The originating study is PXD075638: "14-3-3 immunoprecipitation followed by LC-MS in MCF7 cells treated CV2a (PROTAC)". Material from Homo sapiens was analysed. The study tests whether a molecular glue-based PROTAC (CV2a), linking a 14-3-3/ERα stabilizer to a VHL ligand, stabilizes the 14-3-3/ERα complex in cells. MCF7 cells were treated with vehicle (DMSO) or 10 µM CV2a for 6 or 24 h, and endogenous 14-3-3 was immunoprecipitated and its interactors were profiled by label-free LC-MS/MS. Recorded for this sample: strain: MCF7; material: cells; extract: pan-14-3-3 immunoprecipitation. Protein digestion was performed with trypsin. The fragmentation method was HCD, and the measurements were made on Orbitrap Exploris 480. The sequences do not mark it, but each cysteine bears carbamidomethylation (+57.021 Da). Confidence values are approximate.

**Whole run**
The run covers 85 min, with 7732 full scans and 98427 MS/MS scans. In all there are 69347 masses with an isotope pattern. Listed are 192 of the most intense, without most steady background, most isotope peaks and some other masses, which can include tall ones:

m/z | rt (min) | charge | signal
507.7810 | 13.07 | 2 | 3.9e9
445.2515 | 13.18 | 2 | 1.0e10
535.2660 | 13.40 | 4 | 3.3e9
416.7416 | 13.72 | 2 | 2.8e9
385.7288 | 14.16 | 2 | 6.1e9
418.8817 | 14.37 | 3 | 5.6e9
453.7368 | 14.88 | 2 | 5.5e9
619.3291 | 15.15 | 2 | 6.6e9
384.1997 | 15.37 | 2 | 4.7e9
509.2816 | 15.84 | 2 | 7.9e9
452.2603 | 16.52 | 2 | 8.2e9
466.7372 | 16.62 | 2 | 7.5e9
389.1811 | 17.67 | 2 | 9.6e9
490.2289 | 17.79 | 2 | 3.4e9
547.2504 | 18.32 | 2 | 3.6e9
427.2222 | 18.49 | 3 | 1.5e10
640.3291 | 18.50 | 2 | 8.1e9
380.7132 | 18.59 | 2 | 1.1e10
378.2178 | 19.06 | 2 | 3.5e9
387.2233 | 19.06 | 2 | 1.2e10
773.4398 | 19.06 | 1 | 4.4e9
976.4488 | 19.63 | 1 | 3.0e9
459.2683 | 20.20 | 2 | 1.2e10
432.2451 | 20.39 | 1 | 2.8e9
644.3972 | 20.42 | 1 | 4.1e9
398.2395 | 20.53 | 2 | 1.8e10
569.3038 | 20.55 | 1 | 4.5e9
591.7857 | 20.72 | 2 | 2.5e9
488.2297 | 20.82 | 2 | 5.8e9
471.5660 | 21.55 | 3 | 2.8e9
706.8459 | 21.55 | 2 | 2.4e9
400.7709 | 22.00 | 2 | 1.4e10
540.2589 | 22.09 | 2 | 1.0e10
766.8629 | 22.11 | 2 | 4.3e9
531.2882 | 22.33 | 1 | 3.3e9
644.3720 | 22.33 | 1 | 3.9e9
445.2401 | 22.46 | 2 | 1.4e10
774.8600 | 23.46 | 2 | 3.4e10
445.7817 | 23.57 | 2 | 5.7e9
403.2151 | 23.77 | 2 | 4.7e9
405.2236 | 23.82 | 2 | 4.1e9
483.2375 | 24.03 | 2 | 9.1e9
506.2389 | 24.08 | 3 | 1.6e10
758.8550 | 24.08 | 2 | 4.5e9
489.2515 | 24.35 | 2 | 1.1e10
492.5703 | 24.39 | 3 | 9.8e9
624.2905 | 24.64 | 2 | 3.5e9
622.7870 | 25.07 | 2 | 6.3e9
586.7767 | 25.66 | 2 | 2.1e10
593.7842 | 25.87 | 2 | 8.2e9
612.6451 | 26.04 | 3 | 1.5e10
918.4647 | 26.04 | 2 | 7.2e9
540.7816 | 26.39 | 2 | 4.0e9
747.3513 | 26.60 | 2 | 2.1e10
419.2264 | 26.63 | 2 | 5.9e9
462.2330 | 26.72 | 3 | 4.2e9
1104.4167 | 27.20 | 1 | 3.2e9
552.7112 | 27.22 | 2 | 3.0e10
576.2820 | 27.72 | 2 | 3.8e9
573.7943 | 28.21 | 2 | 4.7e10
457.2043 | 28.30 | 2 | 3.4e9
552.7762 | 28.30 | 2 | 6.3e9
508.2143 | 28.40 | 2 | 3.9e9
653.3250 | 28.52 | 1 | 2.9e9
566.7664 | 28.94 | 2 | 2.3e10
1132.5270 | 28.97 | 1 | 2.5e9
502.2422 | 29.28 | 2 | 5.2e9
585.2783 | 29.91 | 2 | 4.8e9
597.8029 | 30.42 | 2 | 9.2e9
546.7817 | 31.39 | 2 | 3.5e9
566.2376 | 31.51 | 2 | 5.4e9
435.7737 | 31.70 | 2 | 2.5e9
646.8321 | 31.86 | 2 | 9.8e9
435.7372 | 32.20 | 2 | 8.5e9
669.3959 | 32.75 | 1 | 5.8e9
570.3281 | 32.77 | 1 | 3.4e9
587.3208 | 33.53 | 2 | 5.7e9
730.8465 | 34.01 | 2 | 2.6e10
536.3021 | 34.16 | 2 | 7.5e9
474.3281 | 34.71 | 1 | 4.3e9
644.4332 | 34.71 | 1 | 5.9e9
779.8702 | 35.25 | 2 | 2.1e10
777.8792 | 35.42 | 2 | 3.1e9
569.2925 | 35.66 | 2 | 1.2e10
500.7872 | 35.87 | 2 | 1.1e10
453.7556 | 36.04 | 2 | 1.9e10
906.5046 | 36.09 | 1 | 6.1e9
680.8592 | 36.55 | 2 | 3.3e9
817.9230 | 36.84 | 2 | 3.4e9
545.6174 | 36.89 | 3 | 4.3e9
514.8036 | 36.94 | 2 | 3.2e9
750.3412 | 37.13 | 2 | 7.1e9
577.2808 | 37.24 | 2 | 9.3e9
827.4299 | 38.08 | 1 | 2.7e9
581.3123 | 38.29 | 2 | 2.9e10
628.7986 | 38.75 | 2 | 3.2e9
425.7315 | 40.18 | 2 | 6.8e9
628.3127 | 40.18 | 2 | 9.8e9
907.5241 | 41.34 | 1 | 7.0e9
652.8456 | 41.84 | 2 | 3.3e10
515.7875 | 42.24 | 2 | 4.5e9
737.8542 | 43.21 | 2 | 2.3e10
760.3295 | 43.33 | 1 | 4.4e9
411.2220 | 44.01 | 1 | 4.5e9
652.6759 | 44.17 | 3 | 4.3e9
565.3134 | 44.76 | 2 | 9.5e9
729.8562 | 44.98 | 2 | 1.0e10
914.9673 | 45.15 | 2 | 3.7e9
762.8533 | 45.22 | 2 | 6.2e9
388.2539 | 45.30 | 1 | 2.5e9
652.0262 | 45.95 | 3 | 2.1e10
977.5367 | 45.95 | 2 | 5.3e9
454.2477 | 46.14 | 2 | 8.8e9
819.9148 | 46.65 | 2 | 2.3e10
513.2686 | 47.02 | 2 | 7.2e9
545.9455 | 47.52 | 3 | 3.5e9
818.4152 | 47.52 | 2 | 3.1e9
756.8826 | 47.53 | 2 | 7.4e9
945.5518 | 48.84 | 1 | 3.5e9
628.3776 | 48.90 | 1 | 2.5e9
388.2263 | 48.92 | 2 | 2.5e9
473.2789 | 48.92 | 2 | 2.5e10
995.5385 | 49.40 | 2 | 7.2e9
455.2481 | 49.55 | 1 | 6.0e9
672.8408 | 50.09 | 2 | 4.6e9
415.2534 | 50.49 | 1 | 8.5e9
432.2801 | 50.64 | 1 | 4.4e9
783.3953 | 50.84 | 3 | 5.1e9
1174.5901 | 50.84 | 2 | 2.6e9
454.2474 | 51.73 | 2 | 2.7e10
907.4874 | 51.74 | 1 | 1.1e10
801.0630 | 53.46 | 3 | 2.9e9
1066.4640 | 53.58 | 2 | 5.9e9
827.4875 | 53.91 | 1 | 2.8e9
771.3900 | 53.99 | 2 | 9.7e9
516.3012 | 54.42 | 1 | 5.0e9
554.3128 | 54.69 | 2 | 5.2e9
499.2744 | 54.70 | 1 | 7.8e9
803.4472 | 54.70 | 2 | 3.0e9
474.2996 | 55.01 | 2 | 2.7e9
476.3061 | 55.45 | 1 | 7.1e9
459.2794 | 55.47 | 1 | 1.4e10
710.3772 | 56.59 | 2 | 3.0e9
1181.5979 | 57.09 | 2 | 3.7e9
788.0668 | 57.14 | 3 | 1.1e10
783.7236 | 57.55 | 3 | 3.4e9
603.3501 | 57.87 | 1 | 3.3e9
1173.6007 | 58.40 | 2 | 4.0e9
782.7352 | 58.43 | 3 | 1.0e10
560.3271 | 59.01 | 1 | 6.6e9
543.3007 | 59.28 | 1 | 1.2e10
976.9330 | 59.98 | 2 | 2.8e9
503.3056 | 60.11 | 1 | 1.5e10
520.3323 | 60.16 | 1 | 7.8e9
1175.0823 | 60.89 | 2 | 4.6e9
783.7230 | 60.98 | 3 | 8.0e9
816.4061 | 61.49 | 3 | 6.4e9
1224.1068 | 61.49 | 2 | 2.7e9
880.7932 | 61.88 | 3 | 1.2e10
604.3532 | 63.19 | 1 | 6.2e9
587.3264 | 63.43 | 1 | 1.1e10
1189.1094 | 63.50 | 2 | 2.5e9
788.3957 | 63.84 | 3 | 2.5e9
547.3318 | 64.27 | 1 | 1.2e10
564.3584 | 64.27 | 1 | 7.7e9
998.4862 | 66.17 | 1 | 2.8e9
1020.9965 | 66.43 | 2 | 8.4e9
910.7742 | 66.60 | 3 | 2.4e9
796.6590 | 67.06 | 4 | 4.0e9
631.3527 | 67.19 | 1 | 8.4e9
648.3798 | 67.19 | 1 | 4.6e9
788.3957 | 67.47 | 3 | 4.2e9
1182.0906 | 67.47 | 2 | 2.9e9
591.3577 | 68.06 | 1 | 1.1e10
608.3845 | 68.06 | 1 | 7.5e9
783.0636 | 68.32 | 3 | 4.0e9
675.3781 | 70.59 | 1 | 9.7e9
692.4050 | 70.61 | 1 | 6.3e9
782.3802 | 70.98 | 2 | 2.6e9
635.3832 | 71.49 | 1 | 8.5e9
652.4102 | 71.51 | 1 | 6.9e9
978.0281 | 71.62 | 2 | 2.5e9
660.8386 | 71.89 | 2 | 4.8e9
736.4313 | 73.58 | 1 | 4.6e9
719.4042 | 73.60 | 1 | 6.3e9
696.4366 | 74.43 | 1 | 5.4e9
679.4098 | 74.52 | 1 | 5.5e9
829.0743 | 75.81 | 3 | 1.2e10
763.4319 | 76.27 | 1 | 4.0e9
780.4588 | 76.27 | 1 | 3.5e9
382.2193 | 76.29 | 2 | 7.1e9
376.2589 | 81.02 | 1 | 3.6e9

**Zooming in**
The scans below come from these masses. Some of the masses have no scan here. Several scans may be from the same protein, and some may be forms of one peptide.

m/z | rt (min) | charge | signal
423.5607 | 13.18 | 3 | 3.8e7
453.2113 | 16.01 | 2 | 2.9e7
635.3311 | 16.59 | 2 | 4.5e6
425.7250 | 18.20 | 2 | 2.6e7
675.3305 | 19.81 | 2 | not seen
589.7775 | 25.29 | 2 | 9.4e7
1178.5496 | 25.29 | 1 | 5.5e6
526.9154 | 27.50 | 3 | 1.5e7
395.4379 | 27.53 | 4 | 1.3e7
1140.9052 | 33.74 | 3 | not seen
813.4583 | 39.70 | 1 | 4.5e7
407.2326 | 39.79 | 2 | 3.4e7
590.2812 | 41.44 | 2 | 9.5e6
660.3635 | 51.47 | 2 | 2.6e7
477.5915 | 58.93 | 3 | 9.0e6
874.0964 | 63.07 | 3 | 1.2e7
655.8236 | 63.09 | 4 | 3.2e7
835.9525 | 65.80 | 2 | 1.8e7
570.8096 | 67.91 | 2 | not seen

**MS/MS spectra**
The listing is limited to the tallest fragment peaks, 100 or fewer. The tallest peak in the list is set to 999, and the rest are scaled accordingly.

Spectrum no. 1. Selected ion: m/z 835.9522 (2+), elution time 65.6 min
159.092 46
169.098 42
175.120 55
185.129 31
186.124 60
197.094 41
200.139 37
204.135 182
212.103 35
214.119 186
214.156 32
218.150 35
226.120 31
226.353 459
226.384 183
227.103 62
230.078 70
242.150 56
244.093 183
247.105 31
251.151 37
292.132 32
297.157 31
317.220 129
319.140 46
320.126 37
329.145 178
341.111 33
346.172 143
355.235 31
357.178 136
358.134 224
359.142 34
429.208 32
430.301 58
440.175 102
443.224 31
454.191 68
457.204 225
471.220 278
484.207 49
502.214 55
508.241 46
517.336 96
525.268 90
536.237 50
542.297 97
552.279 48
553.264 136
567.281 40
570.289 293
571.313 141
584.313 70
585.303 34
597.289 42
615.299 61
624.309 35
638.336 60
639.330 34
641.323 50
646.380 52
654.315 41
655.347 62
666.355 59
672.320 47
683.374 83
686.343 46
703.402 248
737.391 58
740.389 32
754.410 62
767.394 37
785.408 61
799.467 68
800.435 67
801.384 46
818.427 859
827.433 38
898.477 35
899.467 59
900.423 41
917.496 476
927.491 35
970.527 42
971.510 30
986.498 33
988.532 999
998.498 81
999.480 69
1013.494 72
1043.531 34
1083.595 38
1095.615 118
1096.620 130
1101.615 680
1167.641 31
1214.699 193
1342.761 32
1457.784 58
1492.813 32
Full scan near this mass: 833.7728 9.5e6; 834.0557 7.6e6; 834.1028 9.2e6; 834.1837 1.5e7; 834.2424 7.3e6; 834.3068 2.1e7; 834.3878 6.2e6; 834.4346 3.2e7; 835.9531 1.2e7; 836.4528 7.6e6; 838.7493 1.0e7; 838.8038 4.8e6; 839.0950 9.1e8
Peptide call: VNDQLIAVN(deam)GESLLGK [confident]
Peak assignments: 185.129: int(IA), 186.124: a2, 197.094: b2-NH3, 204.135: y2, 214.119: b2, 214.156: int(QL-CO), 230.078: int(ND), 242.150: int(QL), 244.093: int(DQ), 317.220: y3, 329.145: b3, 355.235: int(QLI), 357.178: int(DQL), 358.134: int(NDQ), 429.208: a4, 430.301: y4, 440.175: b4-NH3, 457.204: b4, 471.220: int(NDQL), 517.336: y5, 542.297: a5, 552.279: b5-H2O, 553.264: b5-NH3, 570.289: b5, 646.380: y6, 666.355: b6-NH3, 683.374: b6, 703.402: y7, 737.391: b7-NH3, 754.410: b7, 818.427: y8, 827.433: prec-NH3²⁺, 917.496: y9, 970.527: y10-H2O, 971.510: y10-NH3, 988.532: y10, 1083.595: y11-H2O, 1101.615: y11, 1214.699: y12, 1342.761: y13, 1457.784: y14

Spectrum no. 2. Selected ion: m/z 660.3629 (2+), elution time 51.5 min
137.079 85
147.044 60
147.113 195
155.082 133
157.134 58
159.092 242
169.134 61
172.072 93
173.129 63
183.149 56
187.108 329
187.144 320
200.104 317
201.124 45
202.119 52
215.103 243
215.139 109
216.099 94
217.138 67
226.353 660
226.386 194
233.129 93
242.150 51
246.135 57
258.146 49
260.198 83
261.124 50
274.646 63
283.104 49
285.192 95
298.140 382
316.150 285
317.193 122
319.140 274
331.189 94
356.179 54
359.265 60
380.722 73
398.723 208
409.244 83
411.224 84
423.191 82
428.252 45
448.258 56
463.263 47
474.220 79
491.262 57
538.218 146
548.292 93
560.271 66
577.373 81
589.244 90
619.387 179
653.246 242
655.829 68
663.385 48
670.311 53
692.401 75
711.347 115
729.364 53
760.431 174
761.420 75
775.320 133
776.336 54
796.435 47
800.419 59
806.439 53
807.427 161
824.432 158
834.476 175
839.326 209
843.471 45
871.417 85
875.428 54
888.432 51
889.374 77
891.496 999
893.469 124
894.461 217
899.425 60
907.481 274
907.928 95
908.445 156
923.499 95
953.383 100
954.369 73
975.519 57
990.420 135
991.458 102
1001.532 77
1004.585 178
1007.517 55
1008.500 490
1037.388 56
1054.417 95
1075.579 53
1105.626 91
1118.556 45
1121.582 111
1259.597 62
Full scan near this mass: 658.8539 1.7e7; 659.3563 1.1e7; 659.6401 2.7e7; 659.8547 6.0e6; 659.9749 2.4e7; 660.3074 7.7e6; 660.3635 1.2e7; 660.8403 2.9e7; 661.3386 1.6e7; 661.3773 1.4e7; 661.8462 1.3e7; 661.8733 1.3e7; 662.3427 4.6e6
Peptide call: DVTIGGSAPIYVK [confident]
Peak assignments: 147.113: y1, 187.108: a2, 215.103: b2, 216.099: int(GSA), 298.140: b3-H2O, 316.150: b3, 409.244: y3, 411.224: b4-H2O, 619.387: y5, 760.431: y7-NH3, 834.476: y8, 891.496: y9, 893.469: b10-H2O, 1004.585: y10, 1105.626: y11

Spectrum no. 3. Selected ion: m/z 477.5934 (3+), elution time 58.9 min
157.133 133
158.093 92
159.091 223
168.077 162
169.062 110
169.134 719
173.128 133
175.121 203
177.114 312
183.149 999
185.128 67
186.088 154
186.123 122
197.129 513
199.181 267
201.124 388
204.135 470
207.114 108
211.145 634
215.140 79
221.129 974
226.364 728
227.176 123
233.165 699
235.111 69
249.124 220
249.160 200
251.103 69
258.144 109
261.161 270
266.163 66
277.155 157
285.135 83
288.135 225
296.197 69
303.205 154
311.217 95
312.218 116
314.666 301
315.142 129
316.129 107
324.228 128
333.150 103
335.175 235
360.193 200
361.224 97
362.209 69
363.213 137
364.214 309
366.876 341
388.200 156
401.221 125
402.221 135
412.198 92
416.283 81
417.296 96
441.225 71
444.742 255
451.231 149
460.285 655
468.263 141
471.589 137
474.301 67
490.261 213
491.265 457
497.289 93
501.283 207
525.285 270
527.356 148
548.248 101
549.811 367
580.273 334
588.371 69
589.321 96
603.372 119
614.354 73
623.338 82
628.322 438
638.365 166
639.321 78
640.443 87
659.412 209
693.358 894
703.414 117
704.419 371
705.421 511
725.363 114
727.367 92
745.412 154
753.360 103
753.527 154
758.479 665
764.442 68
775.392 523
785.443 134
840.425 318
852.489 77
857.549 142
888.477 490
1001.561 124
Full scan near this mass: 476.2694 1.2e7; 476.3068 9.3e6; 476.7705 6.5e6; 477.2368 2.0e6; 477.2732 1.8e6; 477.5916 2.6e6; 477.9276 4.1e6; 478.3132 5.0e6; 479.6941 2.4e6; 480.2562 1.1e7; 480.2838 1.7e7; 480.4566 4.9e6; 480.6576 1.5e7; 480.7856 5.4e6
Peptide call: QGFPIIFHGVMGK [confident]
Peak assignments: 158.093: a2, 168.077: b2-H2O, 169.062: b2-NH3, 186.088: b2, 186.123: y2-H2O, 204.135: y2, 288.135: int(GVM), 314.666: y6²⁺, 315.142: b3-H2O, 316.129: b3-NH3, 324.228: int(PII), 335.175: y3, 366.876: y10³⁺, 388.200: y7²⁺, 412.198: b4-H2O, 441.225: int(FHGV), 444.742: y8²⁺, 471.589: prec-H2O³⁺, 490.261: b9-H2O²⁺, 491.265: y5, 501.283: y9²⁺, 525.285: b5-H2O, 549.811: y10²⁺, 623.338: y11²⁺, 628.322: y6, 638.365: b6-H2O, 775.392: y7, 785.443: b7-H2O, 888.477: y8, 1001.561: y9

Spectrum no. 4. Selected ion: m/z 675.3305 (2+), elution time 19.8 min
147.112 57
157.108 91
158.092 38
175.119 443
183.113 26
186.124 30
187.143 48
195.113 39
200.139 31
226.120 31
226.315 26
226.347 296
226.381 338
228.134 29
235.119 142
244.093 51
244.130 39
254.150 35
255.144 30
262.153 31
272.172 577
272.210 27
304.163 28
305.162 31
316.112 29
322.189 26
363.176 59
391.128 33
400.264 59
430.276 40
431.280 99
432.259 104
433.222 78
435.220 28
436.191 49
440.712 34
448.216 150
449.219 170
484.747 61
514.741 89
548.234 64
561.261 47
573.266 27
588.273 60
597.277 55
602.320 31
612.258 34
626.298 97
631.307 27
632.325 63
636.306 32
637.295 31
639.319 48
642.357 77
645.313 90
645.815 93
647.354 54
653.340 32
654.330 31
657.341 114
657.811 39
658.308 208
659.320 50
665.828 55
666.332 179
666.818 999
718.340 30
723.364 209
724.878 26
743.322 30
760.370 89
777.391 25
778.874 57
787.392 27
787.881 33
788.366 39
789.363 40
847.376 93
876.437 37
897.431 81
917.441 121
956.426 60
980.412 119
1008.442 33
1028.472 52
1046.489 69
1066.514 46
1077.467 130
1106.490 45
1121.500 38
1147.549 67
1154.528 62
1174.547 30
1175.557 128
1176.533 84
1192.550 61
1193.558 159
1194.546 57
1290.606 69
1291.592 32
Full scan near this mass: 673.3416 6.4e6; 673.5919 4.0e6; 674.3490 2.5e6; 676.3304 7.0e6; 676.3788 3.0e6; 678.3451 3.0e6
Peptide call: RFEQAQHMFR [confident]
Peak assignments: 157.108: y1-H2O, 158.092: y1-NH3, 175.119: y1, 305.162: y2-NH3, 322.189: y2, 433.222: b3, 435.220: y3-H2O, 440.712: b7-NH3²⁺, 449.219: b7²⁺, 514.741: b8²⁺, 573.266: y4-NH3, 588.273: b9²⁺, 597.277: y9²⁺, 632.325: b5, 666.332: prec-H2O²⁺, 666.818: prec-NH3²⁺, 718.340: y5, 760.370: b6, 897.431: b7, 917.441: y7, 1028.472: b8, 1046.489: y8, 1147.549: a9, 1175.557: b9, 1176.533: y9-NH3, 1193.558: y9

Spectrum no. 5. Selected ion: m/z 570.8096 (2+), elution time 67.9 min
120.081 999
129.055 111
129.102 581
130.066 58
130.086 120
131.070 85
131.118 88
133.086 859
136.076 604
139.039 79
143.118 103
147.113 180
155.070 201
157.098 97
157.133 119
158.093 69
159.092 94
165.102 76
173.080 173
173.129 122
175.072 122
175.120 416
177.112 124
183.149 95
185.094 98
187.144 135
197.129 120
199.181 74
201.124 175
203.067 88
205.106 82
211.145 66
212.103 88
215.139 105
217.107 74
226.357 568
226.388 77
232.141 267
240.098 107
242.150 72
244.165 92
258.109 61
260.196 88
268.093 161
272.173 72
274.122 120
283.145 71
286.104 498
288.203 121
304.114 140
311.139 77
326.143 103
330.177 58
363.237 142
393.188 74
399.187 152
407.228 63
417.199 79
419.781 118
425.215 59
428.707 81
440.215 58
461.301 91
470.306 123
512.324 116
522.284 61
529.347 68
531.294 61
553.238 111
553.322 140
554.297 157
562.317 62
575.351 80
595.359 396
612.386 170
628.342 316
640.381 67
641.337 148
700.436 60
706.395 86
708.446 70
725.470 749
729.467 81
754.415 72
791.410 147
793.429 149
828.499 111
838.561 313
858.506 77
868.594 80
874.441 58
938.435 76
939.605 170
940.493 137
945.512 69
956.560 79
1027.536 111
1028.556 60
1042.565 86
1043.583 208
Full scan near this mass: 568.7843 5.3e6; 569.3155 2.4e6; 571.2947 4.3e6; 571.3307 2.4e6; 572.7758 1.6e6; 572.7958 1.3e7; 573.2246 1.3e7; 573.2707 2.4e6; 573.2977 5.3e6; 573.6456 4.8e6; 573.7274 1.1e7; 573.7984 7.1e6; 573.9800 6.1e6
Peptide call: LSFSMSLLSR [fairly confident]
Peak assignments: 120.081: immonium F, 158.093: y1-NH3, 173.129: a2, 175.120: y1, 201.124: b2, 330.177: b3-H2O, 470.306: y4-H2O, 575.351: y5, 706.395: y6, 793.429: y7, 940.493: y8, 1027.536: y9

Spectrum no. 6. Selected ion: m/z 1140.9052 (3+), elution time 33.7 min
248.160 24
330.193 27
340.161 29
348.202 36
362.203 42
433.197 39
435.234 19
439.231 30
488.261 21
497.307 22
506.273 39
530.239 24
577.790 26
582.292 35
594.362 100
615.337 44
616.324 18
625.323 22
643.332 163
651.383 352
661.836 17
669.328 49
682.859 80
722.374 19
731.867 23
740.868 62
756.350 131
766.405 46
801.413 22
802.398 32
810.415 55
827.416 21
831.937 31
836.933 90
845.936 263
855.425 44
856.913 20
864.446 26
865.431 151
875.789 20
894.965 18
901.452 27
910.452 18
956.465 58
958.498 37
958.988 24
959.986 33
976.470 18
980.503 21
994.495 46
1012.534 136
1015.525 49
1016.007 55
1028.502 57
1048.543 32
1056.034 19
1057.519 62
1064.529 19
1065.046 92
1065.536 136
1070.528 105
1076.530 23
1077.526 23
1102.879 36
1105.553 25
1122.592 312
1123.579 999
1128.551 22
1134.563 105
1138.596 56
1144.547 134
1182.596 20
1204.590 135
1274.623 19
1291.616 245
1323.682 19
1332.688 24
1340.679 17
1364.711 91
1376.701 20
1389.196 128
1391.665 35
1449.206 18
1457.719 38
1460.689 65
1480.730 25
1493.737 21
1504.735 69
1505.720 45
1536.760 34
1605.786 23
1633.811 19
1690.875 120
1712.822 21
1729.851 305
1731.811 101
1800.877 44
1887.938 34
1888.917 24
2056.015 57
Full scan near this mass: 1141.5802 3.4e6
Peptide call: LPHSAHPSGKPPSAPASAPQNVFSTTVSSGYNTK picked at isotope +1 [confident]
Peak assignments: 248.160: y2, 330.193: b3-H2O, 340.161: int(PQN), 348.202: b3, 362.203: y3, 433.197: int(HSAH), 435.234: b4, 439.231: int(PQNV), 488.261: b5-H2O, 506.273: b5, 582.292: y5, 615.337: a6, 625.323: b6-H2O, 643.332: b6, 669.328: y6, 682.859: b14²⁺, 722.374: b7-H2O, 756.350: y7, 801.413: b17-H2O²⁺, 810.415: b17²⁺, 827.416: b8, 836.933: b18-H2O²⁺, 845.936: b18²⁺, 855.425: y8, 856.913: y16-NH3²⁺, 865.431: y16²⁺, 956.465: y9, 958.498: b20²⁺, 1012.534: b10, 1015.525: b21²⁺, 1028.502: y20²⁺, 1056.034: b22-H2O²⁺, 1057.519: y10, 1065.046: b22²⁺, 1070.528: y32³⁺, 1102.879: y33³⁺, 1134.563: prec-H2O³⁺, 1138.596: b23²⁺, 1144.547: y11, 1204.590: y24²⁺, 1274.623: b26-NH3²⁺, 1291.616: y12, 1323.682: b27-H2O²⁺, 1332.688: b27²⁺, 1340.679: y27²⁺, 1364.711: b14, 1389.196: y28²⁺, 1449.206: y29-NH3²⁺, 1457.719: y29²⁺, 1504.735: y14, 1536.760: y31²⁺, 1690.875: b18, 1712.822: y16-NH3, 1729.851: y16, 1800.877: y17, 1887.938: y18, 2056.015: y20

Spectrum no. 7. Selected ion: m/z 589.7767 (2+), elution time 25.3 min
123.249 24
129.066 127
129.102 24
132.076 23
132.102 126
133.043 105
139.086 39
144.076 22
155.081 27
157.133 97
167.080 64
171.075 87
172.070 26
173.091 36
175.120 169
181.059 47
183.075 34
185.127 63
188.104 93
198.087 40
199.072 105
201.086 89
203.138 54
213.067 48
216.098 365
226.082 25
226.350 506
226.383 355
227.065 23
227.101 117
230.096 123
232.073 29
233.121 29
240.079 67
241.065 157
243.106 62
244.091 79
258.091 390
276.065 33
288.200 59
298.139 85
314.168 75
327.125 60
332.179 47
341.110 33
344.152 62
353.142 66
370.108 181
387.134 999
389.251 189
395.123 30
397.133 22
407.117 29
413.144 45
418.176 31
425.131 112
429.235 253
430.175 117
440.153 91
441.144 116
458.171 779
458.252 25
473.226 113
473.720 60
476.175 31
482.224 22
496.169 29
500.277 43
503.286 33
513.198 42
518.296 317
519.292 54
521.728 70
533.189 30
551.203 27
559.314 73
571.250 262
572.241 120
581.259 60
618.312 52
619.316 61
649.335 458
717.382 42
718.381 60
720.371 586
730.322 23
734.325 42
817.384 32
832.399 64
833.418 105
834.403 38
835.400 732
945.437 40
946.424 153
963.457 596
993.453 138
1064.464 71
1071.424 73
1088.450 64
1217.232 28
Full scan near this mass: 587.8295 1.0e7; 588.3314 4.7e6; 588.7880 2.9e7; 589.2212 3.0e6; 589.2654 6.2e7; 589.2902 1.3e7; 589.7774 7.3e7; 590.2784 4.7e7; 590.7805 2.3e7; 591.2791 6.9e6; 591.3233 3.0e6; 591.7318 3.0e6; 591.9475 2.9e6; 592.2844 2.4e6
Peptide call: TNQDAMETLR [confident]
Peak assignments: 175.120: y1, 188.104: a2, 198.087: b2-H2O, 199.072: b2-NH3, 216.098: b2, 288.200: y2, 327.125: b3-NH3, 344.152: b3, 389.251: y3, 473.226: y8-H2O²⁺, 473.720: y8-NH3²⁺, 500.277: y4-H2O, 513.198: b5-NH3, 518.296: y4, 581.259: prec-NH3²⁺, 649.335: y5, 720.371: y6, 817.384: y7-H2O, 835.400: y7, 945.437: y8-H2O, 946.424: y8-NH3, 963.457: y8

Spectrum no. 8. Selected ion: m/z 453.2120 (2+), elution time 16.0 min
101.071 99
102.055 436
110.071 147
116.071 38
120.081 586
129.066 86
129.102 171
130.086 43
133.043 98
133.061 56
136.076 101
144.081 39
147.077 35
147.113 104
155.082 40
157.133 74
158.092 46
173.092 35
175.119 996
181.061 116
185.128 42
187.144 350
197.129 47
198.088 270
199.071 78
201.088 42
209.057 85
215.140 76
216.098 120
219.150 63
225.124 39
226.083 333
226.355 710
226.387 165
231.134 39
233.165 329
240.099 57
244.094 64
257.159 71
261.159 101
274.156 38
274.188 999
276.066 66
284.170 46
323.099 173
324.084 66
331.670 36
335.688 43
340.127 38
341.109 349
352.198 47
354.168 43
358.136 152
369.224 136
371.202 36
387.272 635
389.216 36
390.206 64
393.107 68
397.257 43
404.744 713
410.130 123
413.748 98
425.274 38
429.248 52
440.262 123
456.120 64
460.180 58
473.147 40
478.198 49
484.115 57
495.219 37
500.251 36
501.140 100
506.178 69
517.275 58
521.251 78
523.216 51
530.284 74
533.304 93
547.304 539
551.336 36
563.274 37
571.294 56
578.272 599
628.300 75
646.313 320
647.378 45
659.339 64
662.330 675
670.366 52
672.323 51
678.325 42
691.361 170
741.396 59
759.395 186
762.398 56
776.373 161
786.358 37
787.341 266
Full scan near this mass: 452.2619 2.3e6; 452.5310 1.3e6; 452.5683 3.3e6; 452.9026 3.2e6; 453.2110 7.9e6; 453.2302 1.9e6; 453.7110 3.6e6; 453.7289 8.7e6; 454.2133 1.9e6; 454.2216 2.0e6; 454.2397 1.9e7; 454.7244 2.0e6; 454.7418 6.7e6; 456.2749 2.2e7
Peptide call: ENDCIVR [confident]
Peak assignments: 102.055: a1, 133.043: immonium C(cam), 158.092: y1-NH3, 175.119: y1, 216.098: a2, 226.083: b2-H2O, 244.094: b2, 257.159: y2-NH3, 274.156: y4²⁺, 274.188: y2, 331.670: y5²⁺, 341.109: b3-H2O, 387.272: y3, 501.140: b4-H2O, 547.304: y4, 662.330: y5, 776.373: y6

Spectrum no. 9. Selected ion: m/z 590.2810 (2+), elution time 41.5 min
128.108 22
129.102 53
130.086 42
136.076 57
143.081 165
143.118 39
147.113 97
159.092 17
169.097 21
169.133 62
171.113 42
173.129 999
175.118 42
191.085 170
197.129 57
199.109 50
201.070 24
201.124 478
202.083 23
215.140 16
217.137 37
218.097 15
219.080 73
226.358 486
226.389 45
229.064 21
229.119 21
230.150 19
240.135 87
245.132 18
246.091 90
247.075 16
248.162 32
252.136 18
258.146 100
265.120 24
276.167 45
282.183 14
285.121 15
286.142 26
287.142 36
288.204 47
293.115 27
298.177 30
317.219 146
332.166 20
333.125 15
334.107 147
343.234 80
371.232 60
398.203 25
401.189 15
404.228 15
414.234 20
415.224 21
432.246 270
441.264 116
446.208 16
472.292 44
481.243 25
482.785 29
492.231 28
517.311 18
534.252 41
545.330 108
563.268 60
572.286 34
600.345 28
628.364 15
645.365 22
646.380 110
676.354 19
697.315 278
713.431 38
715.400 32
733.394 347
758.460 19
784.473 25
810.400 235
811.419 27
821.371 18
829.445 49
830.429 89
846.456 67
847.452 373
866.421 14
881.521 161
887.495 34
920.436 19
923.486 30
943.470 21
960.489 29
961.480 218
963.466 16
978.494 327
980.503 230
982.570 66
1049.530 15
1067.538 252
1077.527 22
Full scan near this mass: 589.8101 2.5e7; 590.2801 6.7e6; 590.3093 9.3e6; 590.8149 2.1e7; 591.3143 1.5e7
Peptide call: SMDLGIADETK [fairly confident]
Peak assignments: 129.102: y1-H2O, 130.086: y1-NH3, 147.113: y1, 191.085: a2, 201.070: b2-H2O, 219.080: b2, 230.150: y2-H2O, 248.162: y2, 334.107: b3, 415.224: y8-NH3²⁺, 481.243: y9²⁺, 492.231: y4, 563.268: y5, 676.354: y6, 846.456: y8, 943.470: y9-H2O, 961.480: y9
Probable second peptide in the scan: ISGLIYEETR/2 at m/z 590.81, with 175.118: y1, 201.124: b2, 258.146: b3, 276.167: y2, 371.232: b4, 534.252: y4, 697.315: y5, 810.400: y6, 923.486: y7, 980.503: y8, 1067.538: y9

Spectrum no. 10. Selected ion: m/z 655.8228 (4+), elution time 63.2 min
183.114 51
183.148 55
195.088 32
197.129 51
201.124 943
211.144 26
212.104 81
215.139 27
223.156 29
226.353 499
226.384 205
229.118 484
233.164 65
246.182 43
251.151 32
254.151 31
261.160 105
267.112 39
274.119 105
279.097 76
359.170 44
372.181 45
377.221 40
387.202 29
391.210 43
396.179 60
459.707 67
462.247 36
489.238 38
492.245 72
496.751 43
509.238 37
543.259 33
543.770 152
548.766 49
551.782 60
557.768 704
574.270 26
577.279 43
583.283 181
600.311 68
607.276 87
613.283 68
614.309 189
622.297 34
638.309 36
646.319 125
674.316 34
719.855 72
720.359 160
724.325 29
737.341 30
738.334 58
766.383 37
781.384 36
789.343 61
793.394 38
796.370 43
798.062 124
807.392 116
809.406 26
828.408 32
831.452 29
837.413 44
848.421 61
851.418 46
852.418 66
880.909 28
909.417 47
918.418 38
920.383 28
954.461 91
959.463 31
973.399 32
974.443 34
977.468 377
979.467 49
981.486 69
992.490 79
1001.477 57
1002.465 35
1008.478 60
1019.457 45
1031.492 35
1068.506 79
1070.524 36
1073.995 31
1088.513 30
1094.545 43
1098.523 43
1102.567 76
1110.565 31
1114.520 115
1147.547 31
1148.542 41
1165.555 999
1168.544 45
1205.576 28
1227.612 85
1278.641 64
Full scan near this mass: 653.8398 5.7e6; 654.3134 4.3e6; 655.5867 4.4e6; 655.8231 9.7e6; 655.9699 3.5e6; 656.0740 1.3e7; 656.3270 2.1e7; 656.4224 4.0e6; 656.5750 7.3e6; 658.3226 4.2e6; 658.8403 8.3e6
Peptide call: VEPVGHADTGLEHIPNFSLDDMVK [confident]
Peak assignments: 183.148: int(IP-CO), 195.088: int(GH), 197.129: int(PV), 201.124: a2, 211.144: int(IP), 212.104: int(PN), 223.156: int(HI-CO), 229.118: b2, 246.182: y2, 251.151: int(HI), 254.151: int(PVG), 359.170: int(PNF), 377.221: y3, 391.210: int(PVGH), 462.247: int(HIPN), 492.245: y4, 583.283: y10²⁺, 607.276: y5, 674.316: int(PNFSLD), 720.359: y6, 798.062: y22³⁺, 807.392: y7, 954.461: y8, 1001.477: y18²⁺, 1068.506: y9, 1098.523: y20²⁺, 1147.547: y10-H2O, 1148.542: y10-H2O+i, 1165.555: y10, 1205.576: b12, 1278.641: y11

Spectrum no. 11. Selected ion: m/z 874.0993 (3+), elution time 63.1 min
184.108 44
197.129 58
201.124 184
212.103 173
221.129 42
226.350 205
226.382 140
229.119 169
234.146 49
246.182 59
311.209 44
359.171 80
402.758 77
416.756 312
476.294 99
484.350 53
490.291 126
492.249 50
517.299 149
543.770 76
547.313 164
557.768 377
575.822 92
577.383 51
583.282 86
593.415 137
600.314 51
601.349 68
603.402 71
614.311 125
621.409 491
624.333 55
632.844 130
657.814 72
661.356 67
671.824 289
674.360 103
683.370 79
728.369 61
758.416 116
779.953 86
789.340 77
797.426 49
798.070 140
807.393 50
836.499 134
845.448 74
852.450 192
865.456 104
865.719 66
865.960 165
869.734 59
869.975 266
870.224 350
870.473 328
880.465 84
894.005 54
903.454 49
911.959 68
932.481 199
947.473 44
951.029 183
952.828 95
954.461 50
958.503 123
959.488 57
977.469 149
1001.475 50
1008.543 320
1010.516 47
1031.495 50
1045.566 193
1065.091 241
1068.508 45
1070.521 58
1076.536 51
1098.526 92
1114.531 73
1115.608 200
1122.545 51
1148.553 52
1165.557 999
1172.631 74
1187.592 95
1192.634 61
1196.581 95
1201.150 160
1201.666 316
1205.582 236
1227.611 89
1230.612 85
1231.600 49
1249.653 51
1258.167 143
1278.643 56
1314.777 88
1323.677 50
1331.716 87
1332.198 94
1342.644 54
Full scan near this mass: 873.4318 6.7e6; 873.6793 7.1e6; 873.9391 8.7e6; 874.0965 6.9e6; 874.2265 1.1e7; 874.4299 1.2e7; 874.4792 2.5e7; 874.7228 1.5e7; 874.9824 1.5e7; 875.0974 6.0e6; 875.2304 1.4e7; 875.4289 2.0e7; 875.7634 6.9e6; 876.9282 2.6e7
The same neutral mass as scan 10, at another charge and at about the same time. Recurring here: scan 10's y7, y8, y9, y10, y10²⁺, y11, y18²⁺ and y20²⁺.
Peptide call: VEPVGHADTGLEHIPNFSLDDMVK [confident]
Peak assignments: 201.124: a2, 229.119: b2, 246.182: y2, 359.171: int(PNF), 492.249: y4, 583.282: y10²⁺, 671.824: b13²⁺, 728.369: b14²⁺, 807.393: y7, 954.461: y8, 1001.475: y18²⁺, 1068.508: y9, 1076.536: b11, 1098.526: y20²⁺, 1165.557: y10, 1196.581: y22²⁺, 1205.582: b12, 1278.643: y11, 1342.644: b13

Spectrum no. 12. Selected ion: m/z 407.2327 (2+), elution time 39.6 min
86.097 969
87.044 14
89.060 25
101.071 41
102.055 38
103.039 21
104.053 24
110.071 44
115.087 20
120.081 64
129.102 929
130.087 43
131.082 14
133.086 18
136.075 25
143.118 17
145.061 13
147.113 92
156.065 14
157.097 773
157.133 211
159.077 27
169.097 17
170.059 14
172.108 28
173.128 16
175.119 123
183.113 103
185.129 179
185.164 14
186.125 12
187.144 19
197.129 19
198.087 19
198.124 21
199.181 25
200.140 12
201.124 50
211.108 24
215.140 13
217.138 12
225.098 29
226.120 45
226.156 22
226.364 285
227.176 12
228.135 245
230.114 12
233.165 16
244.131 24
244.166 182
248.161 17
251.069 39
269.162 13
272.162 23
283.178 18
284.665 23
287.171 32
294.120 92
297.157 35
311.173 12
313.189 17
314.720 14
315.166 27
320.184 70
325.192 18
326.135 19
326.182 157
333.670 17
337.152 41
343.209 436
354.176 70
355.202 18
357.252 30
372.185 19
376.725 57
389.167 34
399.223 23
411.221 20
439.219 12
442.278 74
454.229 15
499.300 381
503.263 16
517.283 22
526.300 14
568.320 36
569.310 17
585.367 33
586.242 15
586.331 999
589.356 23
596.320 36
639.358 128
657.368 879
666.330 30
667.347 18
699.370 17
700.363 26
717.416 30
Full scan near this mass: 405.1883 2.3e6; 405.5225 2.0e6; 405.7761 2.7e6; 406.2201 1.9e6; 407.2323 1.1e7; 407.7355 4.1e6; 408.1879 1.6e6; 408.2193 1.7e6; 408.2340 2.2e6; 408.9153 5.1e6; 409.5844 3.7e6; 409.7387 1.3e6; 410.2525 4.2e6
Peptide call: (carb)-LASGVPAR [fairly confident]
Peak assignments: 86.097: immonium L/I, 129.102: a1, 131.082: int(AS-CO), 145.061: int(SG), 157.097: b1, 159.077: int(AS), 169.097: int(PA), 175.119: y1, 197.129: int(VP), 200.140: a2, 226.120: int(SGV-H2O), 228.135: b2, 244.131: int(SGV), 284.665: y6-H2O²⁺, 287.171: a3, 297.157: b3-H2O, 315.166: b3, 320.184: y7-H2O²⁺, 326.182: y3-NH3, 343.209: y3, 354.176: b4-H2O, 372.185: b4, 442.278: y4, 499.300: y5, 569.310: y6-NH3, 586.331: y6, 657.368: y7

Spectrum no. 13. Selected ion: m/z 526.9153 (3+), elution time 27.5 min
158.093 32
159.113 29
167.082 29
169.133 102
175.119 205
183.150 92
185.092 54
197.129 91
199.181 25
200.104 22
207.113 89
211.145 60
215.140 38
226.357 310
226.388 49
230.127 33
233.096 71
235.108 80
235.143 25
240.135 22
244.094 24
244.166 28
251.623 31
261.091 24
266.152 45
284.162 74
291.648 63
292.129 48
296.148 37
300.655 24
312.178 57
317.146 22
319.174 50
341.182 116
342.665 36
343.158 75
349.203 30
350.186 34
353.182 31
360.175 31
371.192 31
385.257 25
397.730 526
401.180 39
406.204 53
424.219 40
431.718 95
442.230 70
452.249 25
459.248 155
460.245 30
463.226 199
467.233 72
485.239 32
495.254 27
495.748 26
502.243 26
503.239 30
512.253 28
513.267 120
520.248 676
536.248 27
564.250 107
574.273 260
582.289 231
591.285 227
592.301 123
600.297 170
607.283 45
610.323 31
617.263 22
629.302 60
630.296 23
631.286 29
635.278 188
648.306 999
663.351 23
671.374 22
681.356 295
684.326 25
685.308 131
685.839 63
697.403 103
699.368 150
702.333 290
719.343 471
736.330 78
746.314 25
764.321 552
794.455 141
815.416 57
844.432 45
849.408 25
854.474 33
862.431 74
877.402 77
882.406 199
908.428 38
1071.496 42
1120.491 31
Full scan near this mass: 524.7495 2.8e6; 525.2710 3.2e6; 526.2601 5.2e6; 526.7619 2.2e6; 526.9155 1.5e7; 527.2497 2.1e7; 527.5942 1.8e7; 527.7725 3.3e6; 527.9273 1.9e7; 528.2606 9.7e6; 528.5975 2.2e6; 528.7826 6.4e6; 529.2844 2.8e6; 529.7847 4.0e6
Peptide call: ERDYAEIQDFHR [confident]
Peak assignments: 158.093: y1-NH3, 175.119: y1, 230.127: y3²⁺, 312.178: y2, 342.665: y5-H2O²⁺, 343.158: y5-NH3²⁺, 353.182: int(EIQ-H2O), 371.192: int(EIQ), 401.180: b3, 442.230: int(AEIQ), 459.248: y3, 503.239: b8²⁺, 574.273: y4, 607.283: a5, 617.263: b5-H2O, 635.278: b5, 684.326: y5-H2O, 685.308: y5-NH3, 702.333: y5, 736.330: a6, 746.314: b6-H2O, 764.321: b6, 815.416: y6, 849.408: a7, 877.402: b7, 1120.491: b9

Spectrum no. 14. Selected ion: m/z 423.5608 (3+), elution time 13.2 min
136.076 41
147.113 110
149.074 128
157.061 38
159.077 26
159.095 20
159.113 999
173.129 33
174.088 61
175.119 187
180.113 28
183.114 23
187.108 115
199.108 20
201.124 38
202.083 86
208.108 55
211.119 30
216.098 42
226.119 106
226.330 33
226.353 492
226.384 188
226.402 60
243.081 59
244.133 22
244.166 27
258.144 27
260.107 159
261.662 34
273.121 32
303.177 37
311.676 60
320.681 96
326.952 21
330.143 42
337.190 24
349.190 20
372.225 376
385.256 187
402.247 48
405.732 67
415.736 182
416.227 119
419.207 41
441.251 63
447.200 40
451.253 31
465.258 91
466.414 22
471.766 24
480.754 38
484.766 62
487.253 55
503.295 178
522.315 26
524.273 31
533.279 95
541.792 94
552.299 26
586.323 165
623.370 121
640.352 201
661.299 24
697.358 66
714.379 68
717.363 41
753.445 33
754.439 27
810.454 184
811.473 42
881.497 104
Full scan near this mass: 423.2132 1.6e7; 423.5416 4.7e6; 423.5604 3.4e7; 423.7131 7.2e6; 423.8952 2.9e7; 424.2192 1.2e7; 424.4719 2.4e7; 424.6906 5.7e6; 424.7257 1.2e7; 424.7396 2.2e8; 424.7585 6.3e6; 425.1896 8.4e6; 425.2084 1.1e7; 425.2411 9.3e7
Peptide call: SVNSAGLHTVQR [confident]
Peak assignments: 159.113: a2, 175.119: y1, 187.108: b2, 216.098: int(SAG), 273.121: int(NSA), 303.177: y2, 311.676: y5-H2O²⁺, 320.681: y5²⁺, 330.143: int(NSAG), 402.247: y3, 405.732: y7²⁺, 441.251: y8²⁺, 484.766: y9²⁺, 503.295: y4, 533.279: y10-NH3²⁺, 541.792: y10²⁺, 640.352: y5, 753.445: y6, 810.454: y7, 881.497: y8
Probable second peptide in the scan: MQVDPQK/2 at m/z 423.21, with 147.113: y1, 260.107: b2, 372.225: y3, 487.253: y4, 586.323: y5, 714.379: y6

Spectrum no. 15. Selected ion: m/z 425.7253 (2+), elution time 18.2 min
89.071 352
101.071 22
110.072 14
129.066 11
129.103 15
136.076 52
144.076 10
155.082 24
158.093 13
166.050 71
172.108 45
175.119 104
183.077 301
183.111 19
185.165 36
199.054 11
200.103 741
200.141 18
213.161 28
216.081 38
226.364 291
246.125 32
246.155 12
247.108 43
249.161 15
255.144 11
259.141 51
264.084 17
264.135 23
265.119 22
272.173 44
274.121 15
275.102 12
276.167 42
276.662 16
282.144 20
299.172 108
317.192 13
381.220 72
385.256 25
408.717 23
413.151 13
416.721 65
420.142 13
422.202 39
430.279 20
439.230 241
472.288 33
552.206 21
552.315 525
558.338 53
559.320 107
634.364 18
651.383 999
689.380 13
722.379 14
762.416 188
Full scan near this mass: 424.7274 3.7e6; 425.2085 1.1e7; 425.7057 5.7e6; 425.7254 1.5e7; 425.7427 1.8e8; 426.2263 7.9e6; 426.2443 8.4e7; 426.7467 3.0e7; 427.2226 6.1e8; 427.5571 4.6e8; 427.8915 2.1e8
Peptide call: QYSSLPR [fairly confident]
Peak assignments: 101.071: a1, 136.076: immonium Y, 158.093: y1-NH3, 175.119: y1, 255.144: y2-NH3, 264.135: a2, 272.173: y2, 274.121: b2-H2O, 275.102: b2-NH3, 385.256: y3, 416.721: prec-H2O²⁺, 472.288: y4, 559.320: y5, 722.379: y6

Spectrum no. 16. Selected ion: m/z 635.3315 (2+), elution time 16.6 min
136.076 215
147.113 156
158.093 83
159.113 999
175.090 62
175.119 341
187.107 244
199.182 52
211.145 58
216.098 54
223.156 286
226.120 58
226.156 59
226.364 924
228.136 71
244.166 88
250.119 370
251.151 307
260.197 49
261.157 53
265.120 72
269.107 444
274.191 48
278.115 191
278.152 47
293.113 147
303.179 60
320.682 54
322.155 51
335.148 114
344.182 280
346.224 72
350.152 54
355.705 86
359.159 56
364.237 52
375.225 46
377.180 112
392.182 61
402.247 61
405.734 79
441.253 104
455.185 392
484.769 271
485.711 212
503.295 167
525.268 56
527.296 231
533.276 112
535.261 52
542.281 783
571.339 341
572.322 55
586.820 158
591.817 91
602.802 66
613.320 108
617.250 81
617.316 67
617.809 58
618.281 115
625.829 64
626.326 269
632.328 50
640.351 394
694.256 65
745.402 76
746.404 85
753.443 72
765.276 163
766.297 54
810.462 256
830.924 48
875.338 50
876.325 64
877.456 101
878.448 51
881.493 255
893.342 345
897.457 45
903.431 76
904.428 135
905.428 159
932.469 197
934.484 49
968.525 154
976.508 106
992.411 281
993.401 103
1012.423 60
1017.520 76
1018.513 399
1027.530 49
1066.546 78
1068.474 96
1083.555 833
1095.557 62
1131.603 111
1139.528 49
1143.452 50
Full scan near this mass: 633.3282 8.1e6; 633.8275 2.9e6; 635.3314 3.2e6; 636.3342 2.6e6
Relative to scan 14, the neutral mass is about 0.99 Da heavier. Recurring here: that scan's y4, y5, y6, y7, y7²⁺, y8, y8²⁺ and y9²⁺. Moved by the same mass, divided by the ion's charge: scan 14's y10²⁺ to 542.281.
Peptide call: SVN(deam)SAGLHTVQR [confident]
Peak assignments: 158.093: y1-NH3, 159.113: a2, 175.119: y1, 187.107: b2, 216.098: int(SAG), 303.179: y2, 402.247: y3, 405.734: y7²⁺, 441.253: y8²⁺, 484.769: y9²⁺, 503.295: y4, 533.276: y10-H2O²⁺, 542.281: y10²⁺, 591.817: y11²⁺, 626.326: prec-H2O²⁺, 640.351: y5, 753.443: y6, 810.462: y7, 881.493: y8, 968.525: y9, 1066.546: y10-NH3, 1083.555: y10, 1095.557: b11

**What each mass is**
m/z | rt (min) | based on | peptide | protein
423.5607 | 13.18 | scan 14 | SVNSAGLHTVQR | PARD3
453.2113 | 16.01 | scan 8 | ENDCIVR | PARD3
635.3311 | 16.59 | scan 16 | SVN(deam)SAGLHTVQR | PARD3
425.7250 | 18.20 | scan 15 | QYSSLPR | PARD3
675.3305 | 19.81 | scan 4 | RFEQAQHMFR | PARD3
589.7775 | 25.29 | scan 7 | TNQDAMETLR | PARD3
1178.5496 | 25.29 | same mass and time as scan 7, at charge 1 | TNQDAMETLR | PARD3
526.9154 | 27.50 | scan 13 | ERDYAEIQDFHR | PARD3
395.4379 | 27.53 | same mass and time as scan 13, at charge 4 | ERDYAEIQDFHR | PARD3
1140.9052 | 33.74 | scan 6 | LPHSAHPSGKPPSAPASAPQNVFSTTVSSGYNTK picked at isotope +1 | PARD3
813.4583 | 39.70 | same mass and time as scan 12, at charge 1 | (carb)-LASGVPAR | -
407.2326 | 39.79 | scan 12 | (carb)-LASGVPAR | -
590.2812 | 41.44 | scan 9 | SMDLGIADETK | PARD3
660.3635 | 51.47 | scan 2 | DVTIGGSAPIYVK | PARD3
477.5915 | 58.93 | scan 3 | QGFPIIFHGVMGK | MOV10
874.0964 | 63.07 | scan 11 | VEPVGHADTGLEHIPNFSLDDMVK | PARD3
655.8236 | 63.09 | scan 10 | VEPVGHADTGLEHIPNFSLDDMVK | PARD3
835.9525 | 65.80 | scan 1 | VNDQLIAVN(deam)GESLLGK | PARD3
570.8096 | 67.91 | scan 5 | LSFSMSLLSR | MOV10

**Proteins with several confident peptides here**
- Scans 1, 2, 4, 6, 7, 8, 9, 10, 11, 13, 14, 15 and 16: 11 peptides of Partitioning defective 3 homolog (PARD3, Q8TEW0). These scans cover residues 250-273, 320-326, 336-345, 393-404, 421-454, 479-491, 638-663, 852-862, 1077-1088 and 1220-1226 of its 1356 residues.
- Scans 3 and 5: 2 peptides of Helicase MOV-10 (MOV10, Q9HCE1). These scans cover residues 427-436 and 772-784 of its 1003 residues.